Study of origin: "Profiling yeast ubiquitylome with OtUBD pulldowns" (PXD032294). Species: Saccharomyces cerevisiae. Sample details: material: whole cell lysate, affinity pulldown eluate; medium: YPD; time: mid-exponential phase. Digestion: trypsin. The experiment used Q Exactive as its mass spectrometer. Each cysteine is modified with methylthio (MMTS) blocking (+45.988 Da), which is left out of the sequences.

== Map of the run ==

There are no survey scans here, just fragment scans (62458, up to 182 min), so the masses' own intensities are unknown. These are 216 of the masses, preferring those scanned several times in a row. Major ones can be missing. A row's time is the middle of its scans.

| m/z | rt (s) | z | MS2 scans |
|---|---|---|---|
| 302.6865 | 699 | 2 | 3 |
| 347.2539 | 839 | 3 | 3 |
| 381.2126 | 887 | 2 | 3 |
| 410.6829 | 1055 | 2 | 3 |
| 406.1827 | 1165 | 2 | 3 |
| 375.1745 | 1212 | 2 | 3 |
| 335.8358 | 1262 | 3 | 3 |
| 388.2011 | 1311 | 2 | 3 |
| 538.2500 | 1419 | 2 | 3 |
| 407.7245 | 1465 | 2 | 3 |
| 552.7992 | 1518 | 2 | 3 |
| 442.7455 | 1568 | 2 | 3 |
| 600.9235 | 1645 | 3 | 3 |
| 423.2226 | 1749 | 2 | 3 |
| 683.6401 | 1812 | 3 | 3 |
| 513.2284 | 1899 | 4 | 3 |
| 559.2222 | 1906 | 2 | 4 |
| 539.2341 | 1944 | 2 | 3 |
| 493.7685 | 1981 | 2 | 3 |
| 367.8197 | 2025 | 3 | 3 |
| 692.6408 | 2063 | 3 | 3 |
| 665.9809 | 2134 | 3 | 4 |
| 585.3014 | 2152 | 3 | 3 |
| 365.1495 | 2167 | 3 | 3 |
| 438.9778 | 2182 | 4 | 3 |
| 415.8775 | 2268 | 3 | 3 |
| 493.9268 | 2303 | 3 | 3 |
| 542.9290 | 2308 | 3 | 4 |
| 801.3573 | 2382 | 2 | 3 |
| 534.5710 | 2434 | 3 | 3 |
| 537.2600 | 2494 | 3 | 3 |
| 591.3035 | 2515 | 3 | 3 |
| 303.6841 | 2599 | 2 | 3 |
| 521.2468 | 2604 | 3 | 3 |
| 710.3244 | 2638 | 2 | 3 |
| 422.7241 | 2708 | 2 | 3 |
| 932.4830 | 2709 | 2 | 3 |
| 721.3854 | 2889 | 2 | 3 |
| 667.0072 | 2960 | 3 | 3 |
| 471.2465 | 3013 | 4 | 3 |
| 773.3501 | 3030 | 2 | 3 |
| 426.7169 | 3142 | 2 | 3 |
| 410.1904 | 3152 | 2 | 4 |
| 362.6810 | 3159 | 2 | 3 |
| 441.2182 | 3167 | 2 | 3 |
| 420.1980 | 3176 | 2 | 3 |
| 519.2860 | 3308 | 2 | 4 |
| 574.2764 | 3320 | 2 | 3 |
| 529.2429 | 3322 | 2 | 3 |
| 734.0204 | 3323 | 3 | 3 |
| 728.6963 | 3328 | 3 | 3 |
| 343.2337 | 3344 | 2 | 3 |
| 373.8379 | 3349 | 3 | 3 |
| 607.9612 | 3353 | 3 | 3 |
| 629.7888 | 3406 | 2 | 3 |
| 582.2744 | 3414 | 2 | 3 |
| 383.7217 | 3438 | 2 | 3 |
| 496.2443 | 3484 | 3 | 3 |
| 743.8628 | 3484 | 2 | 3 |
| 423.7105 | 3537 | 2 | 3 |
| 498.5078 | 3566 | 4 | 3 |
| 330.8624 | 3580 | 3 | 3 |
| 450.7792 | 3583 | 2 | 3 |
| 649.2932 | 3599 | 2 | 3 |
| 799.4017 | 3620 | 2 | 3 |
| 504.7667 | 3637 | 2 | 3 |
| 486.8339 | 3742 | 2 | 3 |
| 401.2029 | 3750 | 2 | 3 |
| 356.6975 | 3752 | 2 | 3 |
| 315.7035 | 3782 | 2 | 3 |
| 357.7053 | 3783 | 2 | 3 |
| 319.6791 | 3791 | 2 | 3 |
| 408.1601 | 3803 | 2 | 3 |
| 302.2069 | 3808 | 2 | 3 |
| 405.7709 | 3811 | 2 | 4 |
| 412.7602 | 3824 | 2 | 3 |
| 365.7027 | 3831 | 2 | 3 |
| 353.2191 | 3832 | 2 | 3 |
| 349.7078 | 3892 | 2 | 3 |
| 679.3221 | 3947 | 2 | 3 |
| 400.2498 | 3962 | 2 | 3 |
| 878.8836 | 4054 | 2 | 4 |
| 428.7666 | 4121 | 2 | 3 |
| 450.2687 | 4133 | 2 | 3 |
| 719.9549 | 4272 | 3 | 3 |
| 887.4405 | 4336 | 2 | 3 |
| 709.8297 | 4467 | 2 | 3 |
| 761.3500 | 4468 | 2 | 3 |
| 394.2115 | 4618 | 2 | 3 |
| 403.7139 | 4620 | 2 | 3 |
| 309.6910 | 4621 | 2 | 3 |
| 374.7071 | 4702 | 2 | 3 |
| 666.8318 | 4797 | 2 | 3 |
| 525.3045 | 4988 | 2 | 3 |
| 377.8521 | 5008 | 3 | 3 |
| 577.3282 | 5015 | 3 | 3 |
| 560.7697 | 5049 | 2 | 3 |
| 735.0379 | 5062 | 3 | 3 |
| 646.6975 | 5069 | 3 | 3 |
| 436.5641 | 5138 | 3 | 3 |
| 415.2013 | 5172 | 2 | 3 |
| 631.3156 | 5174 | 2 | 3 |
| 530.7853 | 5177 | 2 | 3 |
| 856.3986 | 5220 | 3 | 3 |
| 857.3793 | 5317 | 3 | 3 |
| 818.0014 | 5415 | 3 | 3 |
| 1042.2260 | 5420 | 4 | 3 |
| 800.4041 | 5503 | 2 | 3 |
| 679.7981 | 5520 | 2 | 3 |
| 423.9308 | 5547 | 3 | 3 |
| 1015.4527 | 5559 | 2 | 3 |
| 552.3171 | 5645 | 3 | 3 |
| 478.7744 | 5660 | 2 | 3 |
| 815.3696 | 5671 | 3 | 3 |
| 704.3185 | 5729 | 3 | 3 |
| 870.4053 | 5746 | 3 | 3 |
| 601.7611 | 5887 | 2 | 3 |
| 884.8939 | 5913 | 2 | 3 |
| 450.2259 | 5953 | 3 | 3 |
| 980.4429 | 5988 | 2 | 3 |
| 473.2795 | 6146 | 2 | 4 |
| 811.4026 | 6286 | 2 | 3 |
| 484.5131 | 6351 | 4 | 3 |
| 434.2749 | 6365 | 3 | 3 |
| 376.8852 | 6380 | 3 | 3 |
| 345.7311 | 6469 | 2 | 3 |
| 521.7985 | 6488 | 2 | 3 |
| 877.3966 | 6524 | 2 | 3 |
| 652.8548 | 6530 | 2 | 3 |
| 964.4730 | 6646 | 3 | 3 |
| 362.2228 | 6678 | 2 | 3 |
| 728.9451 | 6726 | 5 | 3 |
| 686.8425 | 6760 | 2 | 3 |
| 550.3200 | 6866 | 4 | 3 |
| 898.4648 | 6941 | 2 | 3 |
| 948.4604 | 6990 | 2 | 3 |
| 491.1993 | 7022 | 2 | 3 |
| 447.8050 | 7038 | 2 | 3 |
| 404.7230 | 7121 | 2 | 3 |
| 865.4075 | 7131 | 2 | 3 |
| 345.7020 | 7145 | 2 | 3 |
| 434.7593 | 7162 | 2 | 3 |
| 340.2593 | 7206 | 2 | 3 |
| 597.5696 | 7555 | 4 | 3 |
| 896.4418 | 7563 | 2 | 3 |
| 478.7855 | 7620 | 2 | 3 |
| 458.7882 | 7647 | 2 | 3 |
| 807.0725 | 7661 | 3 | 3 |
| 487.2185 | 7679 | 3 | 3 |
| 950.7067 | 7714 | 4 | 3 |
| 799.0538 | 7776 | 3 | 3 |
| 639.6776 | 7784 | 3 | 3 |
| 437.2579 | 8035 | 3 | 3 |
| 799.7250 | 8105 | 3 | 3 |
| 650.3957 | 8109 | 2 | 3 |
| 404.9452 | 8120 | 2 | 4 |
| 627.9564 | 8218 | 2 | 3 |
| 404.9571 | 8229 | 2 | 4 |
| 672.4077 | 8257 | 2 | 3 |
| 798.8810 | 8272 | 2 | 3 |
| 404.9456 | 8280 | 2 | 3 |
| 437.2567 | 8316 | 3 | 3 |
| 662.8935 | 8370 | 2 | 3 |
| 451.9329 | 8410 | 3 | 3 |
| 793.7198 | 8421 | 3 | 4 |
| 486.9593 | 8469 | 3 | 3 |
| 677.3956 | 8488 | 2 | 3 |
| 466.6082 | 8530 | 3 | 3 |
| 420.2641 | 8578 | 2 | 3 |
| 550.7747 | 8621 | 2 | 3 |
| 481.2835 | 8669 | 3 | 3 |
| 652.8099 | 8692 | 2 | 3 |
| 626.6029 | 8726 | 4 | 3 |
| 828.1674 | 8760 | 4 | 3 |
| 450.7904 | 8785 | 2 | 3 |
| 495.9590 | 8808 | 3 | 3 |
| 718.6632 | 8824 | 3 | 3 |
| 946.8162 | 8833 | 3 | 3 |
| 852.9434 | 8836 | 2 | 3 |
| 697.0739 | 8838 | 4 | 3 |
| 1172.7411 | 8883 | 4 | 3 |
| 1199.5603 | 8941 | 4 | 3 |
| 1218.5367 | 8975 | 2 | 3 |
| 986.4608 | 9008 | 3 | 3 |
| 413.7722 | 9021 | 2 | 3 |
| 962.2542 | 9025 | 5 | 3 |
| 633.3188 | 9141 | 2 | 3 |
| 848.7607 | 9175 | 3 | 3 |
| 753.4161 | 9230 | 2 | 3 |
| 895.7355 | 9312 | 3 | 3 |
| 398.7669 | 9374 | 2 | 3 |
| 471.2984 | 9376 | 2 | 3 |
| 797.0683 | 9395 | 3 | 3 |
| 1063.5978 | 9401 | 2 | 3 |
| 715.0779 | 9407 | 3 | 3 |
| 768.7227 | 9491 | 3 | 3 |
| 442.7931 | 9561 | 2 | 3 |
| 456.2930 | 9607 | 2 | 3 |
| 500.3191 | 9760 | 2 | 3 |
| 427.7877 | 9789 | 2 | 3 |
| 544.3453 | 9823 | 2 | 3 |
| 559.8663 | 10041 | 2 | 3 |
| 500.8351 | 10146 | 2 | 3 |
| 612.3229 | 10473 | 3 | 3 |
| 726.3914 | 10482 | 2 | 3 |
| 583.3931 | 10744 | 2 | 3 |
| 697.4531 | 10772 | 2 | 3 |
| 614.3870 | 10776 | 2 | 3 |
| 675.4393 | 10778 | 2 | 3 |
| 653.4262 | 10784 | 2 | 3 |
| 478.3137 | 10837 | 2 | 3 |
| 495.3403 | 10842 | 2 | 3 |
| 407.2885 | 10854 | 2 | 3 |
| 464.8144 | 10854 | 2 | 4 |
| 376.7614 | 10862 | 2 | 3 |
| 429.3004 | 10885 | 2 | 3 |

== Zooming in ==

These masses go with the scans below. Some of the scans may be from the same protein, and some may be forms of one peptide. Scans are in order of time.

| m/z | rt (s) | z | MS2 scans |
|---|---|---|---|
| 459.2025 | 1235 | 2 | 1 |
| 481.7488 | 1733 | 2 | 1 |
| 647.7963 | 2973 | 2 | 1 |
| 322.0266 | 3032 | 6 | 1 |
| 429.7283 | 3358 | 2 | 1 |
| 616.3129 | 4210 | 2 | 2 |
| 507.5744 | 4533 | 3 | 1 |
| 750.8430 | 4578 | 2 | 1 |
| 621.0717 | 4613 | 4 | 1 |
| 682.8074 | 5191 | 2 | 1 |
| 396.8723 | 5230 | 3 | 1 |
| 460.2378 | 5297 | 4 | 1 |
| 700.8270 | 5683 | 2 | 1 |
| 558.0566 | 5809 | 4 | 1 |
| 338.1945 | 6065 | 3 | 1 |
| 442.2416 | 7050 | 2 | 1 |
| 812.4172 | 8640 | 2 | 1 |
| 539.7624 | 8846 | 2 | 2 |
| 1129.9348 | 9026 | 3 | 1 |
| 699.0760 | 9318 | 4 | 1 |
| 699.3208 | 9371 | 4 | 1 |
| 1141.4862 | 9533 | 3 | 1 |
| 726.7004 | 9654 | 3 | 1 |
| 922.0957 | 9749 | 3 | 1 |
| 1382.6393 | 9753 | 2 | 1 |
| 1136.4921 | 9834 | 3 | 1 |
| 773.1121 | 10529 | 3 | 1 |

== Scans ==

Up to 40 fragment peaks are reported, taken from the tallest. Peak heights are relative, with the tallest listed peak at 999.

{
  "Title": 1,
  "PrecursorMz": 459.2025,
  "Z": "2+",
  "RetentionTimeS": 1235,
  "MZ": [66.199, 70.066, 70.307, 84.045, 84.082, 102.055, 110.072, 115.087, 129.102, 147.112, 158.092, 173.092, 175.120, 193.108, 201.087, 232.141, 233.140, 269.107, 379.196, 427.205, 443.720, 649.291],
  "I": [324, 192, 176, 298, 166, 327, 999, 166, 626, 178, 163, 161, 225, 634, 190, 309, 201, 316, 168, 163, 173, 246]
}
Possible peptides: {"HMTPM(+15.99)ER": "85%", "another sequence or form": "15%"}
From: Chitin synthase 1 (CHS1, P08004)
Labelled peaks:
* 175.12 = y1
* 649.29 = y5
* 269.11 = b2
* 158.09 = y1-NH3
* 427.21 = precursor-CH4SO^2
* 70.07 = imm P
* 84.05 = imm E-H2O
* 102.06 = imm E
* 110.07 = imm H

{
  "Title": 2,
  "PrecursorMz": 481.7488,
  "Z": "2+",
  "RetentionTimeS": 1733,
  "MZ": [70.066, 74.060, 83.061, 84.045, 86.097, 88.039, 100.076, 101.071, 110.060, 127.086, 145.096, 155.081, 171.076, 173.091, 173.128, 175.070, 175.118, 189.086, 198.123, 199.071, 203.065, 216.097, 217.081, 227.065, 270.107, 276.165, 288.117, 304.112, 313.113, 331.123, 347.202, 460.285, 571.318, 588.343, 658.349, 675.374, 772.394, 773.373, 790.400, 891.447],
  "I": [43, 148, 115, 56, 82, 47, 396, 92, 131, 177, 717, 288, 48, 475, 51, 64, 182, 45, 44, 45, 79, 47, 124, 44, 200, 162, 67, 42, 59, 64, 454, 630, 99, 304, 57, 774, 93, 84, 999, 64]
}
Possible peptides: {"ATDSQLATR": "99%"}
From: V-type proton ATPase subunit H (VMA13, P41807)
Labelled peaks:
* 175.12 = y1
* 276.17 = y2
* 347.20 = y3
* 460.29 = y4
* 588.34 = y5
* 675.37 = y6
* 790.40 = y7
* 891.45 = y8
* 173.09 = b2
* 288.12 = b3
* 571.32 = y5-NH3
* 658.35 = y6-NH3
* 772.39 = y7-H2O
* 773.37 = y7-NH3
* 155.08 = b2-H2O
* 270.11 = b3-H2O
* 145.10 = a2
* 175.07 = internal DS-CO
* 189.09 = internal TD-CO
* 199.07 = internal TD-H2O
* 203.07 = internal DS
* 216.10 = internal SQ
* 217.08 = internal TD
* 304.11 = internal TDS
* 313.11 = internal DSQ-H2O
* 331.12 = internal DSQ
* 74.06 = imm T
* 84.05 = imm Q-NH3
* 86.10 = imm L/I
* 88.04 = imm D
* 101.07 = imm Q

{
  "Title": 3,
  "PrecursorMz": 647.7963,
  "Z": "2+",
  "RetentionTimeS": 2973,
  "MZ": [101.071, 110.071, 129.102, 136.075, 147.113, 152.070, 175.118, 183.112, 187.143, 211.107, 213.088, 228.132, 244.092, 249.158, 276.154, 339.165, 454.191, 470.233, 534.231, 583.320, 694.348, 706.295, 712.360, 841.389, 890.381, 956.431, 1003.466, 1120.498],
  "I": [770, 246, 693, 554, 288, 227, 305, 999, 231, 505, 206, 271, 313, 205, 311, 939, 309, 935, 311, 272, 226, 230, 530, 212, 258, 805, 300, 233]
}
Possible peptides: {"(-17.03)-QVQDEELGHEK": "99%"}
From: Transcription initiation factor TFIID subunit 2 (TAF2, P23255)
Labelled peaks:
* 147.11 = y1
* 276.15 = y2
* 470.23 = y4
* 583.32 = y5
* 712.36 = y6
* 956.43 = y8
* 211.11 = b2
* 339.17 = b3
* 454.19 = b4
* 129.10 = y1-H2O
* 694.35 = y6-H2O
* 534.23 = y9-NH3^2
* 183.11 = a2
* 228.13 = internal VQ
* 244.09 = internal QD
* 101.07 = imm Q
* 110.07 = imm H

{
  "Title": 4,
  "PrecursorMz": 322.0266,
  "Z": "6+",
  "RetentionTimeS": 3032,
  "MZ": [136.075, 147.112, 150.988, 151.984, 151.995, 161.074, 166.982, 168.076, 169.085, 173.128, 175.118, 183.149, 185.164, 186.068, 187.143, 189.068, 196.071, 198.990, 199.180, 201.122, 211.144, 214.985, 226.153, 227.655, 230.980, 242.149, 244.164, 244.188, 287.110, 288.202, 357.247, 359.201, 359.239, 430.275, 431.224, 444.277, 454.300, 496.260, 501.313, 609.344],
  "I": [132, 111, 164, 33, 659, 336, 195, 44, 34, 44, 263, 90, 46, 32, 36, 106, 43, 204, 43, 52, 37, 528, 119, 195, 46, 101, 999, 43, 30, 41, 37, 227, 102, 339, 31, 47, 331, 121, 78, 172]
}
Possible peptides: no reliable match

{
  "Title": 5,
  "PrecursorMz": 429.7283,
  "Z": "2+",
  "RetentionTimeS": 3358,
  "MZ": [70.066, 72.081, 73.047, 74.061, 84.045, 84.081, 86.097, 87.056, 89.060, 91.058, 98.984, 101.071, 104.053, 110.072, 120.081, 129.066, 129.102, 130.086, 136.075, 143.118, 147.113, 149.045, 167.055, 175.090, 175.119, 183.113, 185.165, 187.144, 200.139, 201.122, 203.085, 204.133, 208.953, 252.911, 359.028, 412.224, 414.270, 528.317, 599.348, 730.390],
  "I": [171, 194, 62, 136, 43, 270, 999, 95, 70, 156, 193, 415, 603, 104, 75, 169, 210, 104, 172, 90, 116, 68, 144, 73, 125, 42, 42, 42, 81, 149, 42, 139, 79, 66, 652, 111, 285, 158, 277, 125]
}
Possible peptides: {"GAMANPLGK": "99%"}
From: Chitin synthase 1 (CHS1, P08004)
Labelled peaks:
* 147.11 = y1
* 204.13 = y2
* 414.27 = y4
* 528.32 = y5
* 599.35 = y6
* 730.39 = y7
* 129.07 = b2
* 129.10 = y1-H2O
* 130.09 = y1-NH3
* 101.07 = a2
* 175.09 = internal AM-CO
* 203.09 = internal AM
* 70.07 = imm P
* 84.08 = imm K-NH3
* 86.10 = imm L/I
* 87.06 = imm N
* 104.05 = imm M

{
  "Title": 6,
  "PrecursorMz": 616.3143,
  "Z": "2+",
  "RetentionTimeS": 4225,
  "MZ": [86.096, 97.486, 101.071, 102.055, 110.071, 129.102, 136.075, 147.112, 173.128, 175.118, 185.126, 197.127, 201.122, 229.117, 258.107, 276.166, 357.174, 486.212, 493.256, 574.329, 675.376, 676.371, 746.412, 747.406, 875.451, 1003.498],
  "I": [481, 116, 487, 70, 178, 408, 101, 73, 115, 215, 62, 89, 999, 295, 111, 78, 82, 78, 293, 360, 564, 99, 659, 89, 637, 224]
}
Possible peptides: {"DLQEATGQLTR": "90%"}
From: ATP-dependent permease MDL2, mitochondrial (MDL2, P33311)
Labelled peaks:
* 175.12 = y1
* 276.17 = y2
* 574.33 = y5
* 675.38 = y6
* 746.41 = y7
* 875.45 = y8
* 1003.50 = y9
* 229.12 = b2
* 357.17 = b3
* 486.21 = b4
* 493.26 = y9-H2O^2
* 201.12 = a2
* 258.11 = internal QE
* 86.10 = imm L/I
* 101.07 = imm Q
* 102.06 = imm E

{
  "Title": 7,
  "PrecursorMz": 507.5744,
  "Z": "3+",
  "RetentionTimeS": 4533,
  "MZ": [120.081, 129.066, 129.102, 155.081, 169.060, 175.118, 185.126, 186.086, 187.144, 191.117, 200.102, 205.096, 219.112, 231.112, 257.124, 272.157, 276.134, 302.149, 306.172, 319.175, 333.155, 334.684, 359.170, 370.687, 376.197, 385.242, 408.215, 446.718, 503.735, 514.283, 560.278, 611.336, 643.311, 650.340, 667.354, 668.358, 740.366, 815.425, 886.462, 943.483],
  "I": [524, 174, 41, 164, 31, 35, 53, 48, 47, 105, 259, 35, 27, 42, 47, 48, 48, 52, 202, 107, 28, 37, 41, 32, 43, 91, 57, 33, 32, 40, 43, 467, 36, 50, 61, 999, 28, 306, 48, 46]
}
Possible peptides: {"GQTDINPFDDSRR": "90%"}
From: Protein SLG1 (SLG1, P54867)
Labelled peaks:
* 175.12 = y1
* 446.72 = y7^2
* 503.74 = y8^2
* 560.28 = y9^2
* 186.09 = b2
* 169.06 = b2-NH3
* 120.08 = imm F

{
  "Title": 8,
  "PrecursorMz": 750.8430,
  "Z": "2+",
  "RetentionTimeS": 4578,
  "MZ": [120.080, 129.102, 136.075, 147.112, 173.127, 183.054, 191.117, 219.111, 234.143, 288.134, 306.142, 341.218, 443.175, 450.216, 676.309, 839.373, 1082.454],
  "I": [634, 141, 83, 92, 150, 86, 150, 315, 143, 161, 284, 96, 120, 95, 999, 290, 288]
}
Possible peptides: {"FASLNEYPETDSK": "99%"}
From: Transcription initiation factor TFIID subunit 2 (TAF2, P23255)
Labelled peaks:
* 147.11 = y1
* 234.14 = y2
* 450.22 = y4
* 676.31 = y6
* 839.37 = y7
* 1082.45 = y9
* 219.11 = b2
* 306.14 = b3
* 129.10 = y1-H2O
* 288.13 = b3-H2O
* 191.12 = a2
* 443.18 = internal PETD
* 120.08 = imm F
* 136.08 = imm Y

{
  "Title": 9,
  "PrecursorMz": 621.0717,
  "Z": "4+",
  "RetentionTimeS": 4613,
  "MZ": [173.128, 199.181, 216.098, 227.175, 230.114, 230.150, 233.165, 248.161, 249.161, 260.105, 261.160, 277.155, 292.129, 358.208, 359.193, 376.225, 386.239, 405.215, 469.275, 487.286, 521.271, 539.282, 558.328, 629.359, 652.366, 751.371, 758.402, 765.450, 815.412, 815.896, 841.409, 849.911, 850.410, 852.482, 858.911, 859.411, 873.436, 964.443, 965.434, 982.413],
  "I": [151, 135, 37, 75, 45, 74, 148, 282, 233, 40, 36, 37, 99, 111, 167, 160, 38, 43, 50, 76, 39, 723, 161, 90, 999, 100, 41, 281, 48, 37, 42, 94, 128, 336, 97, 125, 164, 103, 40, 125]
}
Possible peptides: {"KGSITAAEDKHEFSQSIIYQTK": "99%"}
From: Pleiotropic ABC efflux transporter of multiple drugs (PDR5, P33302)
Labelled peaks:
* 248.16 = y2
* 539.28 = y4
* 652.37 = y5
* 765.45 = y6
* 852.48 = y7
* 386.24 = b4
* 487.29 = b5
* 558.33 = b6
* 629.36 = b7
* 758.40 = b8
* 873.44 = b9
* 751.37 = b14^2
* 858.91 = b16^2
* 230.15 = y2-H2O
* 358.21 = y3-H2O
* 359.19 = y3-NH3
* 521.27 = y4-H2O
* 469.28 = b5-H2O
* 849.91 = b16-H2O^2
* 850.41 = b16-NH3^2
* 199.18 = internal II-CO
* 216.10 = internal SQ
* 227.18 = internal II
* 230.11 = internal QT
* 249.16 = internal IY-CO
* 277.16 = internal IY
* 292.13 = internal YQ
* 405.22 = internal IYQ
* 859.41 = b16^2 13C

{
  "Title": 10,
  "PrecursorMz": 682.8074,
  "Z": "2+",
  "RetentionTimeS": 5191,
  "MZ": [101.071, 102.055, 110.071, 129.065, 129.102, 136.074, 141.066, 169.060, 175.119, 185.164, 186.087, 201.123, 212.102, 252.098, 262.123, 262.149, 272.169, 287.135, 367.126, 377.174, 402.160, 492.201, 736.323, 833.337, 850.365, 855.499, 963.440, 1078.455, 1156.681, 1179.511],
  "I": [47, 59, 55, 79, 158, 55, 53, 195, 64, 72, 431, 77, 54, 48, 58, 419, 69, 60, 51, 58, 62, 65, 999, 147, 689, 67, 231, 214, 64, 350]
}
Possible peptides: {"GQTDINPFDDSR": "99%"}
From: Protein SLG1 (SLG1, P54867)
Labelled peaks:
* 175.12 = y1
* 262.15 = y2
* 377.17 = y3
* 492.20 = y4
* 736.32 = y6
* 850.37 = y7
* 963.44 = y8
* 1179.51 = y10
* 186.09 = b2
* 287.14 = b3
* 402.16 = b4
* 833.34 = y7-NH3
* 169.06 = b2-NH3
* 212.10 = internal NP
* 101.07 = imm Q

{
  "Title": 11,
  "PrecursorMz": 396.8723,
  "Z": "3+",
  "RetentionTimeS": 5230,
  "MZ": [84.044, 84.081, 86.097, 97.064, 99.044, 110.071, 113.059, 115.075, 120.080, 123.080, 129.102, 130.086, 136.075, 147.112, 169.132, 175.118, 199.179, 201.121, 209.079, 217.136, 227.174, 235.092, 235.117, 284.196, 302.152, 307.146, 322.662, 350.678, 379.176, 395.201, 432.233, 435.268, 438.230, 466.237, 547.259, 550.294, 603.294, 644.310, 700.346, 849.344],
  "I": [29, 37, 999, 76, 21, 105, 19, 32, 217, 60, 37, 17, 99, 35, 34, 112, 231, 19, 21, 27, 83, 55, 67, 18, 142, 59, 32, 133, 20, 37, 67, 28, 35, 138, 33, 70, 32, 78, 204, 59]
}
Possible peptides: {"IIICPHAGYR": "99%"}
From: MEMO1 family protein MHO1 (MHO1, P47085)
Labelled peaks:
* 175.12 = y1
* 395.20 = y3
* 466.24 = y4
* 603.29 = y5
* 302.15 = y5^2
* 700.35 = y6
* 350.68 = y6^2
* 849.34 = y7
* 227.17 = b2
* 199.18 = a2
* 235.12 = internal PH
* 86.10 = imm L/I
* 110.07 = imm H
* 136.08 = imm Y

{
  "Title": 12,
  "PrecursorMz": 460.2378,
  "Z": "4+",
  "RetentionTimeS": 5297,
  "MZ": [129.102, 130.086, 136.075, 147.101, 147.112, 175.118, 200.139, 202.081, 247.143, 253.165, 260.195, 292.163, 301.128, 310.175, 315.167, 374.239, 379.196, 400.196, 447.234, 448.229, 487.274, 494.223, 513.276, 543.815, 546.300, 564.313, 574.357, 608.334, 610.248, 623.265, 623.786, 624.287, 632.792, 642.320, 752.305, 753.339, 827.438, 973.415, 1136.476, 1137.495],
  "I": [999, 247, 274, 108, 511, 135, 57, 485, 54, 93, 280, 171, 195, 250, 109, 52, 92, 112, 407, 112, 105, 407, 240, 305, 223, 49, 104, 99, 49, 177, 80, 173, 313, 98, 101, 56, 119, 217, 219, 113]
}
Possible peptides: {"KYSDEELRQDISNLK": "99%"}
From: V-type proton ATPase subunit H (VMA13, P41807)
Labelled peaks:
* 147.11 = y1
* 260.20 = y2
* 374.24 = y3
* 574.36 = y5
* 487.27 = y8^2
* 543.82 = y9^2
* 608.33 = y10^2
* 292.16 = b2
* 379.20 = b3
* 494.22 = b4
* 623.27 = b5
* 752.31 = b6
* 632.79 = b10^2
* 129.10 = y1-H2O
* 130.09 = y1-NH3
* 623.79 = b10-H2O^2
* 202.08 = internal SN
* 315.17 = internal ISN
* 513.28 = internal LRQD
* 136.08 = imm Y

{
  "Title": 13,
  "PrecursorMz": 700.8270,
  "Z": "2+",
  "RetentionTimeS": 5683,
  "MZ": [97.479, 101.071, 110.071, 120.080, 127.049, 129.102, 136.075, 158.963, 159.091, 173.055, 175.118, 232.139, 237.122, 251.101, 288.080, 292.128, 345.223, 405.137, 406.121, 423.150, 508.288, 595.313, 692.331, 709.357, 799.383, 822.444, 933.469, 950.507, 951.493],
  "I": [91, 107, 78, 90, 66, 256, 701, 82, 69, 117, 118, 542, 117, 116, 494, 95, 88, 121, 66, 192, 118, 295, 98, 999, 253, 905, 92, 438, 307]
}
Possible peptides: {"GDDYQINSYLGR": "99%"}
From: Chitin synthase 1 (CHS1, P08004)
Labelled peaks:
* 175.12 = y1
* 232.14 = y2
* 345.22 = y3
* 508.29 = y4
* 595.31 = y5
* 709.36 = y6
* 822.44 = y7
* 950.51 = y8
* 173.06 = b2
* 288.08 = b3
* 692.33 = y6-NH3
* 933.47 = y8-NH3
* 251.10 = internal SY
* 292.13 = internal YQ
* 101.07 = imm Q
* 136.08 = imm Y

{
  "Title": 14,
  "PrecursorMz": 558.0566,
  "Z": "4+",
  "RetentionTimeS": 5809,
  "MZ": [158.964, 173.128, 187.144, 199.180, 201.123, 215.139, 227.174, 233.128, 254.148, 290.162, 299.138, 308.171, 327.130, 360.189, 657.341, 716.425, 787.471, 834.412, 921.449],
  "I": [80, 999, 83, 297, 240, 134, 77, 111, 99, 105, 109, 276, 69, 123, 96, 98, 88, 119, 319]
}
Possible peptides: unassigned

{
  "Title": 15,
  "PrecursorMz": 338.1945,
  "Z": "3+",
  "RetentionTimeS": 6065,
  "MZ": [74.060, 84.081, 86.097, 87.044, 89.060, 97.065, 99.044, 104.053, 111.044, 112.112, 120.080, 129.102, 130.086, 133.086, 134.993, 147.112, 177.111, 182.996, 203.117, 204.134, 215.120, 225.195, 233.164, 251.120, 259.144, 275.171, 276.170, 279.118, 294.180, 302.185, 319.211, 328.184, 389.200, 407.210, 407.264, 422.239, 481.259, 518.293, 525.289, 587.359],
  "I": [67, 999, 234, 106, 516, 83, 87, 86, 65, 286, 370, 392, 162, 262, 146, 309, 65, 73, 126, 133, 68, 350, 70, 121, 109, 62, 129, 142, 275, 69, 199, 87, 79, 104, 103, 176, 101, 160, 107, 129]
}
Possible peptides: {"KFMPTLFK via the M+1 peak": "95%"}
From: V-type proton ATPase subunit H (VMA13, P41807)
Labelled peaks:
* 147.11 = y1
* 74.06 = y1^2
* 294.18 = y2
* 407.26 = y3
* 204.13 = y3^2
* 276.17 = b2
* 407.21 = b3
* 129.10 = y1-H2O
* 130.09 = y1-NH3
* 587.36 = y5-H2O
* 259.14 = b2-NH3
* 389.20 = b3-H2O
* 84.08 = imm K-NH3
* 86.10 = imm L/I
* 104.05 = imm M
* 120.08 = imm F

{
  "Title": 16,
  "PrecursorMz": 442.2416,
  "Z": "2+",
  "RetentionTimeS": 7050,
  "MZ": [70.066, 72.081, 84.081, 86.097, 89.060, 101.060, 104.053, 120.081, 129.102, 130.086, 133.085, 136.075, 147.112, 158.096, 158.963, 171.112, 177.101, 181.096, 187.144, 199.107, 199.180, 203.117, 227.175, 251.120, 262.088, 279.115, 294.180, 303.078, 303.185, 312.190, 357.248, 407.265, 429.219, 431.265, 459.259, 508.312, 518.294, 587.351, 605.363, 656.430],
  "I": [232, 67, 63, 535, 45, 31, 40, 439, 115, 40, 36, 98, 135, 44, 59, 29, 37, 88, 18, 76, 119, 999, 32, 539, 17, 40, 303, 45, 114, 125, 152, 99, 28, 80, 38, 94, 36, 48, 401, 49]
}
Possible peptides: {"FMPTLFK": "99%"}
From: V-type proton ATPase subunit H (VMA13, P41807)
Labelled peaks:
* 147.11 = y1
* 294.18 = y2
* 407.27 = y3
* 508.31 = y4
* 605.36 = y5
* 303.19 = y5^2
* 279.12 = b2
* 129.10 = y1-H2O
* 130.09 = y1-NH3
* 587.35 = y5-H2O
* 251.12 = a2
* 171.11 = internal PT-CO
* 181.10 = internal PT-H2O
* 199.11 = internal PT
* 312.19 = internal PTL
* 459.26 = internal PTLF
* 70.07 = imm P
* 84.08 = imm K-NH3
* 86.10 = imm L/I
* 104.05 = imm M
* 120.08 = imm F

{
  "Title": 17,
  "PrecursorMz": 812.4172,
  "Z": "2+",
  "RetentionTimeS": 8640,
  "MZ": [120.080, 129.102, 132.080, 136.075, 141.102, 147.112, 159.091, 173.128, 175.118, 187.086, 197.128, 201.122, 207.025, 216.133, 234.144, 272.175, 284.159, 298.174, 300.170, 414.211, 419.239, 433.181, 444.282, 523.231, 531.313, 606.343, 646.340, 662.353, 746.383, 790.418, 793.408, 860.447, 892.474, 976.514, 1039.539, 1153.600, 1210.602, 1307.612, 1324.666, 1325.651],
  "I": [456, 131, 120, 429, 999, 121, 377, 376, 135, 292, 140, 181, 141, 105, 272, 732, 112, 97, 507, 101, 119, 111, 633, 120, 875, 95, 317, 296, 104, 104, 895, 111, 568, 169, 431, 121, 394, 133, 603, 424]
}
Possible peptides: {"LWNGNFVFDSPISK": "90%"}
From: Chitin synthase 1 (CHS1, P08004)
Labelled peaks:
* 147.11 = y1
* 234.14 = y2
* 444.28 = y4
* 531.31 = y5
* 646.34 = y6
* 793.41 = y7
* 892.47 = y8
* 1039.54 = y9
* 1153.60 = y10
* 1210.60 = y11
* 1324.67 = y12
* 300.17 = b2
* 414.21 = b3
* 129.10 = y1-H2O
* 216.13 = y2-H2O
* 1307.61 = y12-NH3
* 272.18 = a2
* 173.13 = internal IS-CO
* 201.12 = internal IS
* 298.17 = internal SPI
* 433.18 = internal NGNF
* 120.08 = imm F
* 159.09 = imm W

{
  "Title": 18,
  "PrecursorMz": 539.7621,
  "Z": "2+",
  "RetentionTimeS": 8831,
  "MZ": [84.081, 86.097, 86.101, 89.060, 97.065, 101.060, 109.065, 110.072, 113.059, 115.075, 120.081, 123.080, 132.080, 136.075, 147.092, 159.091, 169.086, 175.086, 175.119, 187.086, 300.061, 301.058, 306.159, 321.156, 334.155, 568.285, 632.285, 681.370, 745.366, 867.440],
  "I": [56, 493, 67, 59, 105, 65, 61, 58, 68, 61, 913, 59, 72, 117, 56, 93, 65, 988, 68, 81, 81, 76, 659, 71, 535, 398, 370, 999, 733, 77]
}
Possible peptides: {"FWIFM(+15.99)YR": "95%"}
From: Pleiotropic ABC efflux transporter of multiple drugs (PDR5, P33302) (or a close relative)
Labelled peaks:
* 175.12 = y1
* 632.29 = y4
* 745.37 = y5
* 334.16 = b2
* 321.16 = y2-NH3
* 568.29 = y4-CH4SO
* 681.37 = y5-CH4SO
* 306.16 = a2
* 86.10 = imm L/I
* 120.08 = imm F
* 136.08 = imm Y
* 159.09 = imm W

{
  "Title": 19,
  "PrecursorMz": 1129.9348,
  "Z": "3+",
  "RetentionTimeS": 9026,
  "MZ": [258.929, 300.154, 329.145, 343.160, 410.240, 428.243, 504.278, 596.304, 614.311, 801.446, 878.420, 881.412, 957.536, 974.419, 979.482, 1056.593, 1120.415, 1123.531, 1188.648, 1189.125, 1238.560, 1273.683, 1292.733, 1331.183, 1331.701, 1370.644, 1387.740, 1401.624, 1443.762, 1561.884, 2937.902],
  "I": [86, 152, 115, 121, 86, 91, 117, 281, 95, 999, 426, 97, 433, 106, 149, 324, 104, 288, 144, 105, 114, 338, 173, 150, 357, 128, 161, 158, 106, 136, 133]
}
Possible peptides: no peptide assigned

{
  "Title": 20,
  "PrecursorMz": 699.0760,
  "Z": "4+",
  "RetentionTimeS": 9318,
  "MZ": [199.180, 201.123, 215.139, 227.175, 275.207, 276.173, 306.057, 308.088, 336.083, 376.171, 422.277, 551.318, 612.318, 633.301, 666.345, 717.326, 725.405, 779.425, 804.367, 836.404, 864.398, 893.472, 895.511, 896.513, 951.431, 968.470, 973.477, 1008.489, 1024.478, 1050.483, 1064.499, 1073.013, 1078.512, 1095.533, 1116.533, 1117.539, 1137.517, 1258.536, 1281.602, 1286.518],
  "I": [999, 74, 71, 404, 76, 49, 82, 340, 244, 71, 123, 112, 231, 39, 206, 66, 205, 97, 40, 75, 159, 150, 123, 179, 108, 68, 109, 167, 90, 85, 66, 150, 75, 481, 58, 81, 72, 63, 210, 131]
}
Possible peptides: {"LLCWSPPHVDNGFWSDNIDEFKK": "99%"}
From: V-type proton ATPase subunit H (VMA13, P41807)
Labelled peaks:
* 275.21 = y2
* 422.28 = y3
* 551.32 = y4
* 666.35 = y5
* 779.43 = y6
* 893.47 = y7
* 1008.49 = y8
* 1095.53 = y9
* 1281.60 = y10
* 1024.48 = y17^2
* 1073.01 = y18^2
* 1116.53 = y19^2
* 227.18 = b2
* 376.17 = b3
* 1078.51 = y9-NH3
* 1064.50 = y18-NH3^2
* 199.18 = a2
* 276.17 = internal FK
* 308.09 = internal CW-CO
* 336.08 = internal CW

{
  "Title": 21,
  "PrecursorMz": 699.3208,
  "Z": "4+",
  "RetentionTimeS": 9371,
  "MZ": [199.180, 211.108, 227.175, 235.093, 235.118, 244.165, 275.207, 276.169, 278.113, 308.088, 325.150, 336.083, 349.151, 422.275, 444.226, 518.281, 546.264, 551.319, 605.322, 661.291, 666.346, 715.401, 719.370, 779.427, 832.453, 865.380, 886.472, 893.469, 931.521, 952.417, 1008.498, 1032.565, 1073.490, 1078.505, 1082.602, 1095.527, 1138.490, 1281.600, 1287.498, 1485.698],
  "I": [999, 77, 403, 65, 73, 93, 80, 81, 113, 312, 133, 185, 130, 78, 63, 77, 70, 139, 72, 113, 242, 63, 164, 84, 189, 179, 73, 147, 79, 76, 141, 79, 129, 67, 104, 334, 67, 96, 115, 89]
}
Against scan 20, this peptide measures about 0.98 Da heavier. The peaks in common include scan 20's y3, y4, y5, y6, y7, y8, y9 and y10. Moved by the same mass, divided by the ion's charge: scan 20's y18^2 to 1073.49.
Possible peptides: {"LLCWSPPHVDN(+0.98)GFWSDNIDEFKK": "85%", "another sequence or form": "15%"}
From: V-type proton ATPase subunit H (VMA13, P41807)
Labelled peaks:
* 275.21 = y2
* 422.28 = y3
* 551.32 = y4
* 666.35 = y5
* 779.43 = y6
* 893.47 = y7
* 1008.50 = y8
* 1095.53 = y9
* 1281.60 = y10
* 1485.70 = y12
* 1073.49 = y18^2
* 227.18 = b2
* 1078.51 = y9-NH3
* 199.18 = a2
* 235.12 = internal PH
* 276.17 = internal FK
* 308.09 = internal CW-CO
* 336.08 = internal CW
* 546.26 = internal PPHVD
* 661.29 = internal PPHVDN(+0.98)

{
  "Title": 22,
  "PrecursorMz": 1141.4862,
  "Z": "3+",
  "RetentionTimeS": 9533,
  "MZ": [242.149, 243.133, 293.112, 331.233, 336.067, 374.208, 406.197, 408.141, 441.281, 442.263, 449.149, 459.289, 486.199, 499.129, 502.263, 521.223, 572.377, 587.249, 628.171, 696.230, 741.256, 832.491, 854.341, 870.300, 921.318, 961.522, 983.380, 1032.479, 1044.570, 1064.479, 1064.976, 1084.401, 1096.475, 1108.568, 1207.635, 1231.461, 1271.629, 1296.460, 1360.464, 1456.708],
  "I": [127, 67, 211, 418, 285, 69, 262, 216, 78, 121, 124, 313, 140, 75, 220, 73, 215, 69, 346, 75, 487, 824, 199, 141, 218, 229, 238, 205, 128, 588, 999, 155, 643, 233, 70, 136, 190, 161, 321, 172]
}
Possible peptides: {"CADYELLEFTPPSGM(+15.99)TCGQYM(+15.99)EPYLQLAK": "99%"}
From: Pleiotropic ABC efflux transporter of multiple drugs (PDR5, P33302)
Labelled peaks:
* 331.23 = y3
* 459.29 = y4
* 572.38 = y5
* 832.49 = y7
* 1108.57 = y9
* 1271.63 = y10
* 1456.71 = y12
* 1096.48 = y19^2
* 336.07 = b3
* 499.13 = b4
* 628.17 = b5
* 741.26 = b6
* 854.34 = b7
* 983.38 = b8
* 441.28 = y4-H2O
* 442.26 = y4-NH3
* 1044.57 = y9-CH4SO
* 1207.64 = y10-CH4SO
* 1064.48 = y19-CH4SO^2
* 242.15 = internal LQ
* 243.13 = internal EL
* 293.11 = internal YE
* 374.21 = internal PYL
* 406.20 = internal YEL
* 408.14 = internal DYE
* 486.20 = internal PPSGM(+15.99)
* 502.26 = internal PYLQ
* 521.22 = internal DYEL
* 587.25 = internal PPSGM(+15.99)T
* 1064.98 = y19-CH4SO^2 13C

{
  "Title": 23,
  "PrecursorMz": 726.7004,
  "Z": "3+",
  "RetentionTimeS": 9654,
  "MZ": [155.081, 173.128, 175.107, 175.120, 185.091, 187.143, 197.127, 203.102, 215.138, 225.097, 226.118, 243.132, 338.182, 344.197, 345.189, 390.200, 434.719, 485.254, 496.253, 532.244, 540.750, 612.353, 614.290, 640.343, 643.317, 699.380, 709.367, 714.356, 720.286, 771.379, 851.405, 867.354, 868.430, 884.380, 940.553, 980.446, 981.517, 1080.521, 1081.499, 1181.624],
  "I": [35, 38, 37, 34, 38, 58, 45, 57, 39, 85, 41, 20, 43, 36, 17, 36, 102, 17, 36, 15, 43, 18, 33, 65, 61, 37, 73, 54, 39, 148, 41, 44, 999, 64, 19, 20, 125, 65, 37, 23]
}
Possible peptides: {"TTESNFGFITVLPGAFSAYR": "99%"}
From: Chitin synthase 1 (CHS1, P08004)
Labelled peaks:
* 175.12 = y1
* 338.18 = y2
* 496.25 = y4
* 643.32 = y5
* 714.36 = y6
* 771.38 = y7
* 868.43 = y8
* 434.72 = y8^2
* 981.52 = y9
* 1181.62 = y11
* 203.10 = b2
* 884.38 = b8
* 851.41 = y8-NH3
* 185.09 = b2-H2O
* 720.29 = b7-NH3
* 867.35 = b8-NH3
* 980.45 = b9-NH3
* 175.11 = a2
* 155.08 = internal PG
* 187.14 = internal IT-CO
* 197.13 = internal IT-H2O
* 215.14 = internal IT
* 226.12 = internal PGA

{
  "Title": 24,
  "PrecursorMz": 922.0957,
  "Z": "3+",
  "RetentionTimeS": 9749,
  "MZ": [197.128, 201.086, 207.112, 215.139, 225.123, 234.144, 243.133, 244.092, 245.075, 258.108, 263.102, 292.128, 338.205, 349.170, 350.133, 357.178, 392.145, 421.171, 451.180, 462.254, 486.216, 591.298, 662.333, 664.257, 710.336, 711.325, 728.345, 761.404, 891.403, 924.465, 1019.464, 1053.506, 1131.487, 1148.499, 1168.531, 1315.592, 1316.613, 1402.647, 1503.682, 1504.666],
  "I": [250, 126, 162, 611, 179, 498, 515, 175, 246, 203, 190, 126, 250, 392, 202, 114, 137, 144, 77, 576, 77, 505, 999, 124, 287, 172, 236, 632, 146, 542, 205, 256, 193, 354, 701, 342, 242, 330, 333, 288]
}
Possible peptides: {"EILENEYQELTSFDEYVAELDSK": "99%"}
From: V-type proton ATPase subunit H (VMA13, P41807)
Labelled peaks:
* 234.14 = y2
* 349.17 = y3
* 462.25 = y4
* 591.30 = y5
* 662.33 = y6
* 761.40 = y7
* 924.47 = y8
* 1053.51 = y9
* 1168.53 = y10
* 1315.59 = y11
* 1402.65 = y12
* 1503.68 = y13
* 243.13 = b2
* 728.35 = b6
* 891.40 = b7
* 1019.46 = b8
* 1148.50 = b9
* 225.12 = b2-H2O
* 338.21 = b3-H2O
* 710.34 = b6-H2O
* 711.33 = b6-NH3
* 1131.49 = b9-NH3
* 215.14 = a2
* 201.09 = internal AE
* 244.09 = internal EN
* 245.08 = internal DE
* 258.11 = internal QE
* 263.10 = internal FD
* 292.13 = internal YQ
* 350.13 = internal SFD
* 357.18 = internal LEN
* 392.15 = internal FDE
* 421.17 = internal EYQ
* 451.18 = internal TSFD
* 486.22 = internal LENE

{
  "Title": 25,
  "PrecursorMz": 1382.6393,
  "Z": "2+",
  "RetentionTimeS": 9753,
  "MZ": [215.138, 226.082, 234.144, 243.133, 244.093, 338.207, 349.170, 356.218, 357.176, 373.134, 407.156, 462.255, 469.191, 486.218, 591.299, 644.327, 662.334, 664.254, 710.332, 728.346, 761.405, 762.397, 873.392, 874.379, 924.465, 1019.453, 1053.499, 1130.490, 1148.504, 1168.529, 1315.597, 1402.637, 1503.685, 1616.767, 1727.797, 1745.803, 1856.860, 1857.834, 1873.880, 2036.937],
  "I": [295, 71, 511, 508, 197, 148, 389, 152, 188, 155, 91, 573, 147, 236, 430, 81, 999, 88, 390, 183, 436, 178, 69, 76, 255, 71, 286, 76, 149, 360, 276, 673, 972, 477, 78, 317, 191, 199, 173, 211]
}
The same neutral mass as scan 24, at another charge and at about the same time. The peaks in common include scan 24's y6, y7, y8, y9, y10, y11, y12 and y13.
Possible peptides: {"EILENEYQELTSFDEYVAELDSK": "99%"}
From: V-type proton ATPase subunit H (VMA13, P41807)
Labelled peaks:
* 234.14 = y2
* 349.17 = y3
* 462.26 = y4
* 591.30 = y5
* 662.33 = y6
* 761.41 = y7
* 924.47 = y8
* 1053.50 = y9
* 1168.53 = y10
* 1315.60 = y11
* 1402.64 = y12
* 1503.69 = y13
* 1616.77 = y14
* 1745.80 = y15
* 1873.88 = y16
* 2036.94 = y17
* 243.13 = b2
* 356.22 = b3
* 728.35 = b6
* 1019.45 = b8
* 1148.50 = b9
* 644.33 = y6-H2O
* 1727.80 = y15-H2O
* 1856.86 = y16-NH3
* 338.21 = b3-H2O
* 710.33 = b6-H2O
* 873.39 = b7-H2O
* 874.38 = b7-NH3
* 1130.49 = b9-H2O
* 215.14 = a2
* 226.08 = internal EN-H2O
* 244.09 = internal EN
* 357.18 = internal LEN
* 373.13 = internal ENE
* 407.16 = internal NEY
* 486.22 = internal LENE

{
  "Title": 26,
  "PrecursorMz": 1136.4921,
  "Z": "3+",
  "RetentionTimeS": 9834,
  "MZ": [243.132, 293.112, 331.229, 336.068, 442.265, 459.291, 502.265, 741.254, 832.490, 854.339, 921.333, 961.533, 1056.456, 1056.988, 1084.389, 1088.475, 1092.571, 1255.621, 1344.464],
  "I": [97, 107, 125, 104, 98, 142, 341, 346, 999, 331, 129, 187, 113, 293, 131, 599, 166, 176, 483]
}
Possible peptides: {"CADYELLEFTPPSGM(+15.99)TCGQYMEPYLQLAK via the M+1 peak": "90%"}
From: Pleiotropic ABC efflux transporter of multiple drugs (PDR5, P33302)
Labelled peaks:
* 331.23 = y3
* 459.29 = y4
* 832.49 = y7
* 961.53 = y8
* 1092.57 = y9
* 1255.62 = y10
* 1088.48 = y19^2
* 336.07 = b3
* 741.25 = b6
* 854.34 = b7
* 442.27 = y4-NH3
* 243.13 = internal EL
* 293.11 = internal YE
* 502.27 = internal PYLQ

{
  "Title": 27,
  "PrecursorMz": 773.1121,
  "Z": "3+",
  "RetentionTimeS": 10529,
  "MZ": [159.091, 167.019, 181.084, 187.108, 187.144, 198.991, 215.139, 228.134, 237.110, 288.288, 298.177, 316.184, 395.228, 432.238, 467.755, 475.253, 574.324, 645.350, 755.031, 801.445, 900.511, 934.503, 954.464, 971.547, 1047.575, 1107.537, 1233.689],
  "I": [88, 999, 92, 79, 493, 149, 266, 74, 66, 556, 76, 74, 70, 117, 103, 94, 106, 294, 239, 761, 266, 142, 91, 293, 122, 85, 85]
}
Possible peptides: {"VSPLTYFIQALLAVGVANVDVK": "90%"}
From: Pleiotropic ABC efflux transporter of multiple drugs (PDR5, P33302)
Labelled peaks:
* 574.32 = y5
* 645.35 = y6
* 801.45 = y8
* 900.51 = y9
* 971.55 = y10
* 187.11 = b2
* 1233.69 = b11
* 228.13 = internal AVG
* 298.18 = internal SPL
* 475.25 = internal PLTY

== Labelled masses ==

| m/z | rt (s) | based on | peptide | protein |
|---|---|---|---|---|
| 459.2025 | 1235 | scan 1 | HMTPM(+15.99)ER | CHS1 |
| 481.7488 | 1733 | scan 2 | ATDSQLATR | VMA13 |
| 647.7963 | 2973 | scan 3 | (-17.03)-QVQDEELGHEK | TAF2 |
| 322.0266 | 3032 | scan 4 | not assigned | - |
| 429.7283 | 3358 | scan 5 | GAMANPLGK | CHS1 |
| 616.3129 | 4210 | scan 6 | DLQEATGQLTR | MDL2 |
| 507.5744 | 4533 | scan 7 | GQTDINPFDDSRR | SLG1 |
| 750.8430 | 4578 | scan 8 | FASLNEYPETDSK | TAF2 |
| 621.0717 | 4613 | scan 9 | KGSITAAEDKHEFSQSIIYQTK | PDR5 |
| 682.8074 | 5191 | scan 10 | GQTDINPFDDSR | SLG1 |
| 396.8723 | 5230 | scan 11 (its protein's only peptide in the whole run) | IIICPHAGYR | MHO1 (rests on one peptide) |
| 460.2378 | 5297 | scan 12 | KYSDEELRQDISNLK | VMA13 |
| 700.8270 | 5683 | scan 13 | GDDYQINSYLGR | CHS1 |
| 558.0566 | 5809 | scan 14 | not assigned | - |
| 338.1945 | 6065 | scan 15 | KFMPTLFK via the M+1 peak | VMA13 |
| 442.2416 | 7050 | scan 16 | FMPTLFK | VMA13 |
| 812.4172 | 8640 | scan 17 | LWNGNFVFDSPISK | CHS1 |
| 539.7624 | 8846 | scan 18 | FWIFM(+15.99)YR | PDR5 (or a close relative) |
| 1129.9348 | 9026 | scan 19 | not assigned | - |
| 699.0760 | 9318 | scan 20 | LLCWSPPHVDNGFWSDNIDEFKK | VMA13 |
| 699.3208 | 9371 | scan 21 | LLCWSPPHVDN(+0.98)GFWSDNIDEFKK | VMA13 |
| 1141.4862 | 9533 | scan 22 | CADYELLEFTPPSGM(+15.99)TCGQYM(+15.99)EPYLQLAK | PDR5 |
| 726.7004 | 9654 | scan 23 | TTESNFGFITVLPGAFSAYR | CHS1 |
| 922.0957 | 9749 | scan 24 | EILENEYQELTSFDEYVAELDSK | VMA13 |
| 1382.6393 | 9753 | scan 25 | EILENEYQELTSFDEYVAELDSK | VMA13 |
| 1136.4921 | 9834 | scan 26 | CADYELLEFTPPSGM(+15.99)TCGQYMEPYLQLAK via the M+1 peak | PDR5 |
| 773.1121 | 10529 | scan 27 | VSPLTYFIQALLAVGVANVDVK | PDR5 |

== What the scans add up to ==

- Scans 1, 5, 13, 17 and 23: 5 peptides of Chitin synthase 1 (CHS1, P08004). These scans cover residues 246-257, 273-279, 380-393, 663-682 and 973-981 of its 1131 residues.
- Scans 2, 12, 15, 16, 20, 21, 24 and 25: 6 peptides of V-type proton ATPase subunit H (VMA13, P41807). These scans cover residues 209-216, 221-229 and 329-389 of its 478 residues.
- Scans 3 and 8: 2 peptides of Transcription initiation factor TFIID subunit 2 (TAF2, P23255). These scans cover residues 121-133 and 701-711 of its 1407 residues.
- Scans 7 and 10: 2 peptides of Protein SLG1 (SLG1, P54867). These scans cover residues 339-351 of its 378 residues.
- Scans 9, 18, 22, 26 and 27: 4 peptides of Pleiotropic ABC efflux transporter of multiple drugs (PDR5, P33302). These scans cover residues 1168-1189 and 1382-1439 of its 1511 residues. 1 of the peptides could also come from a close relative.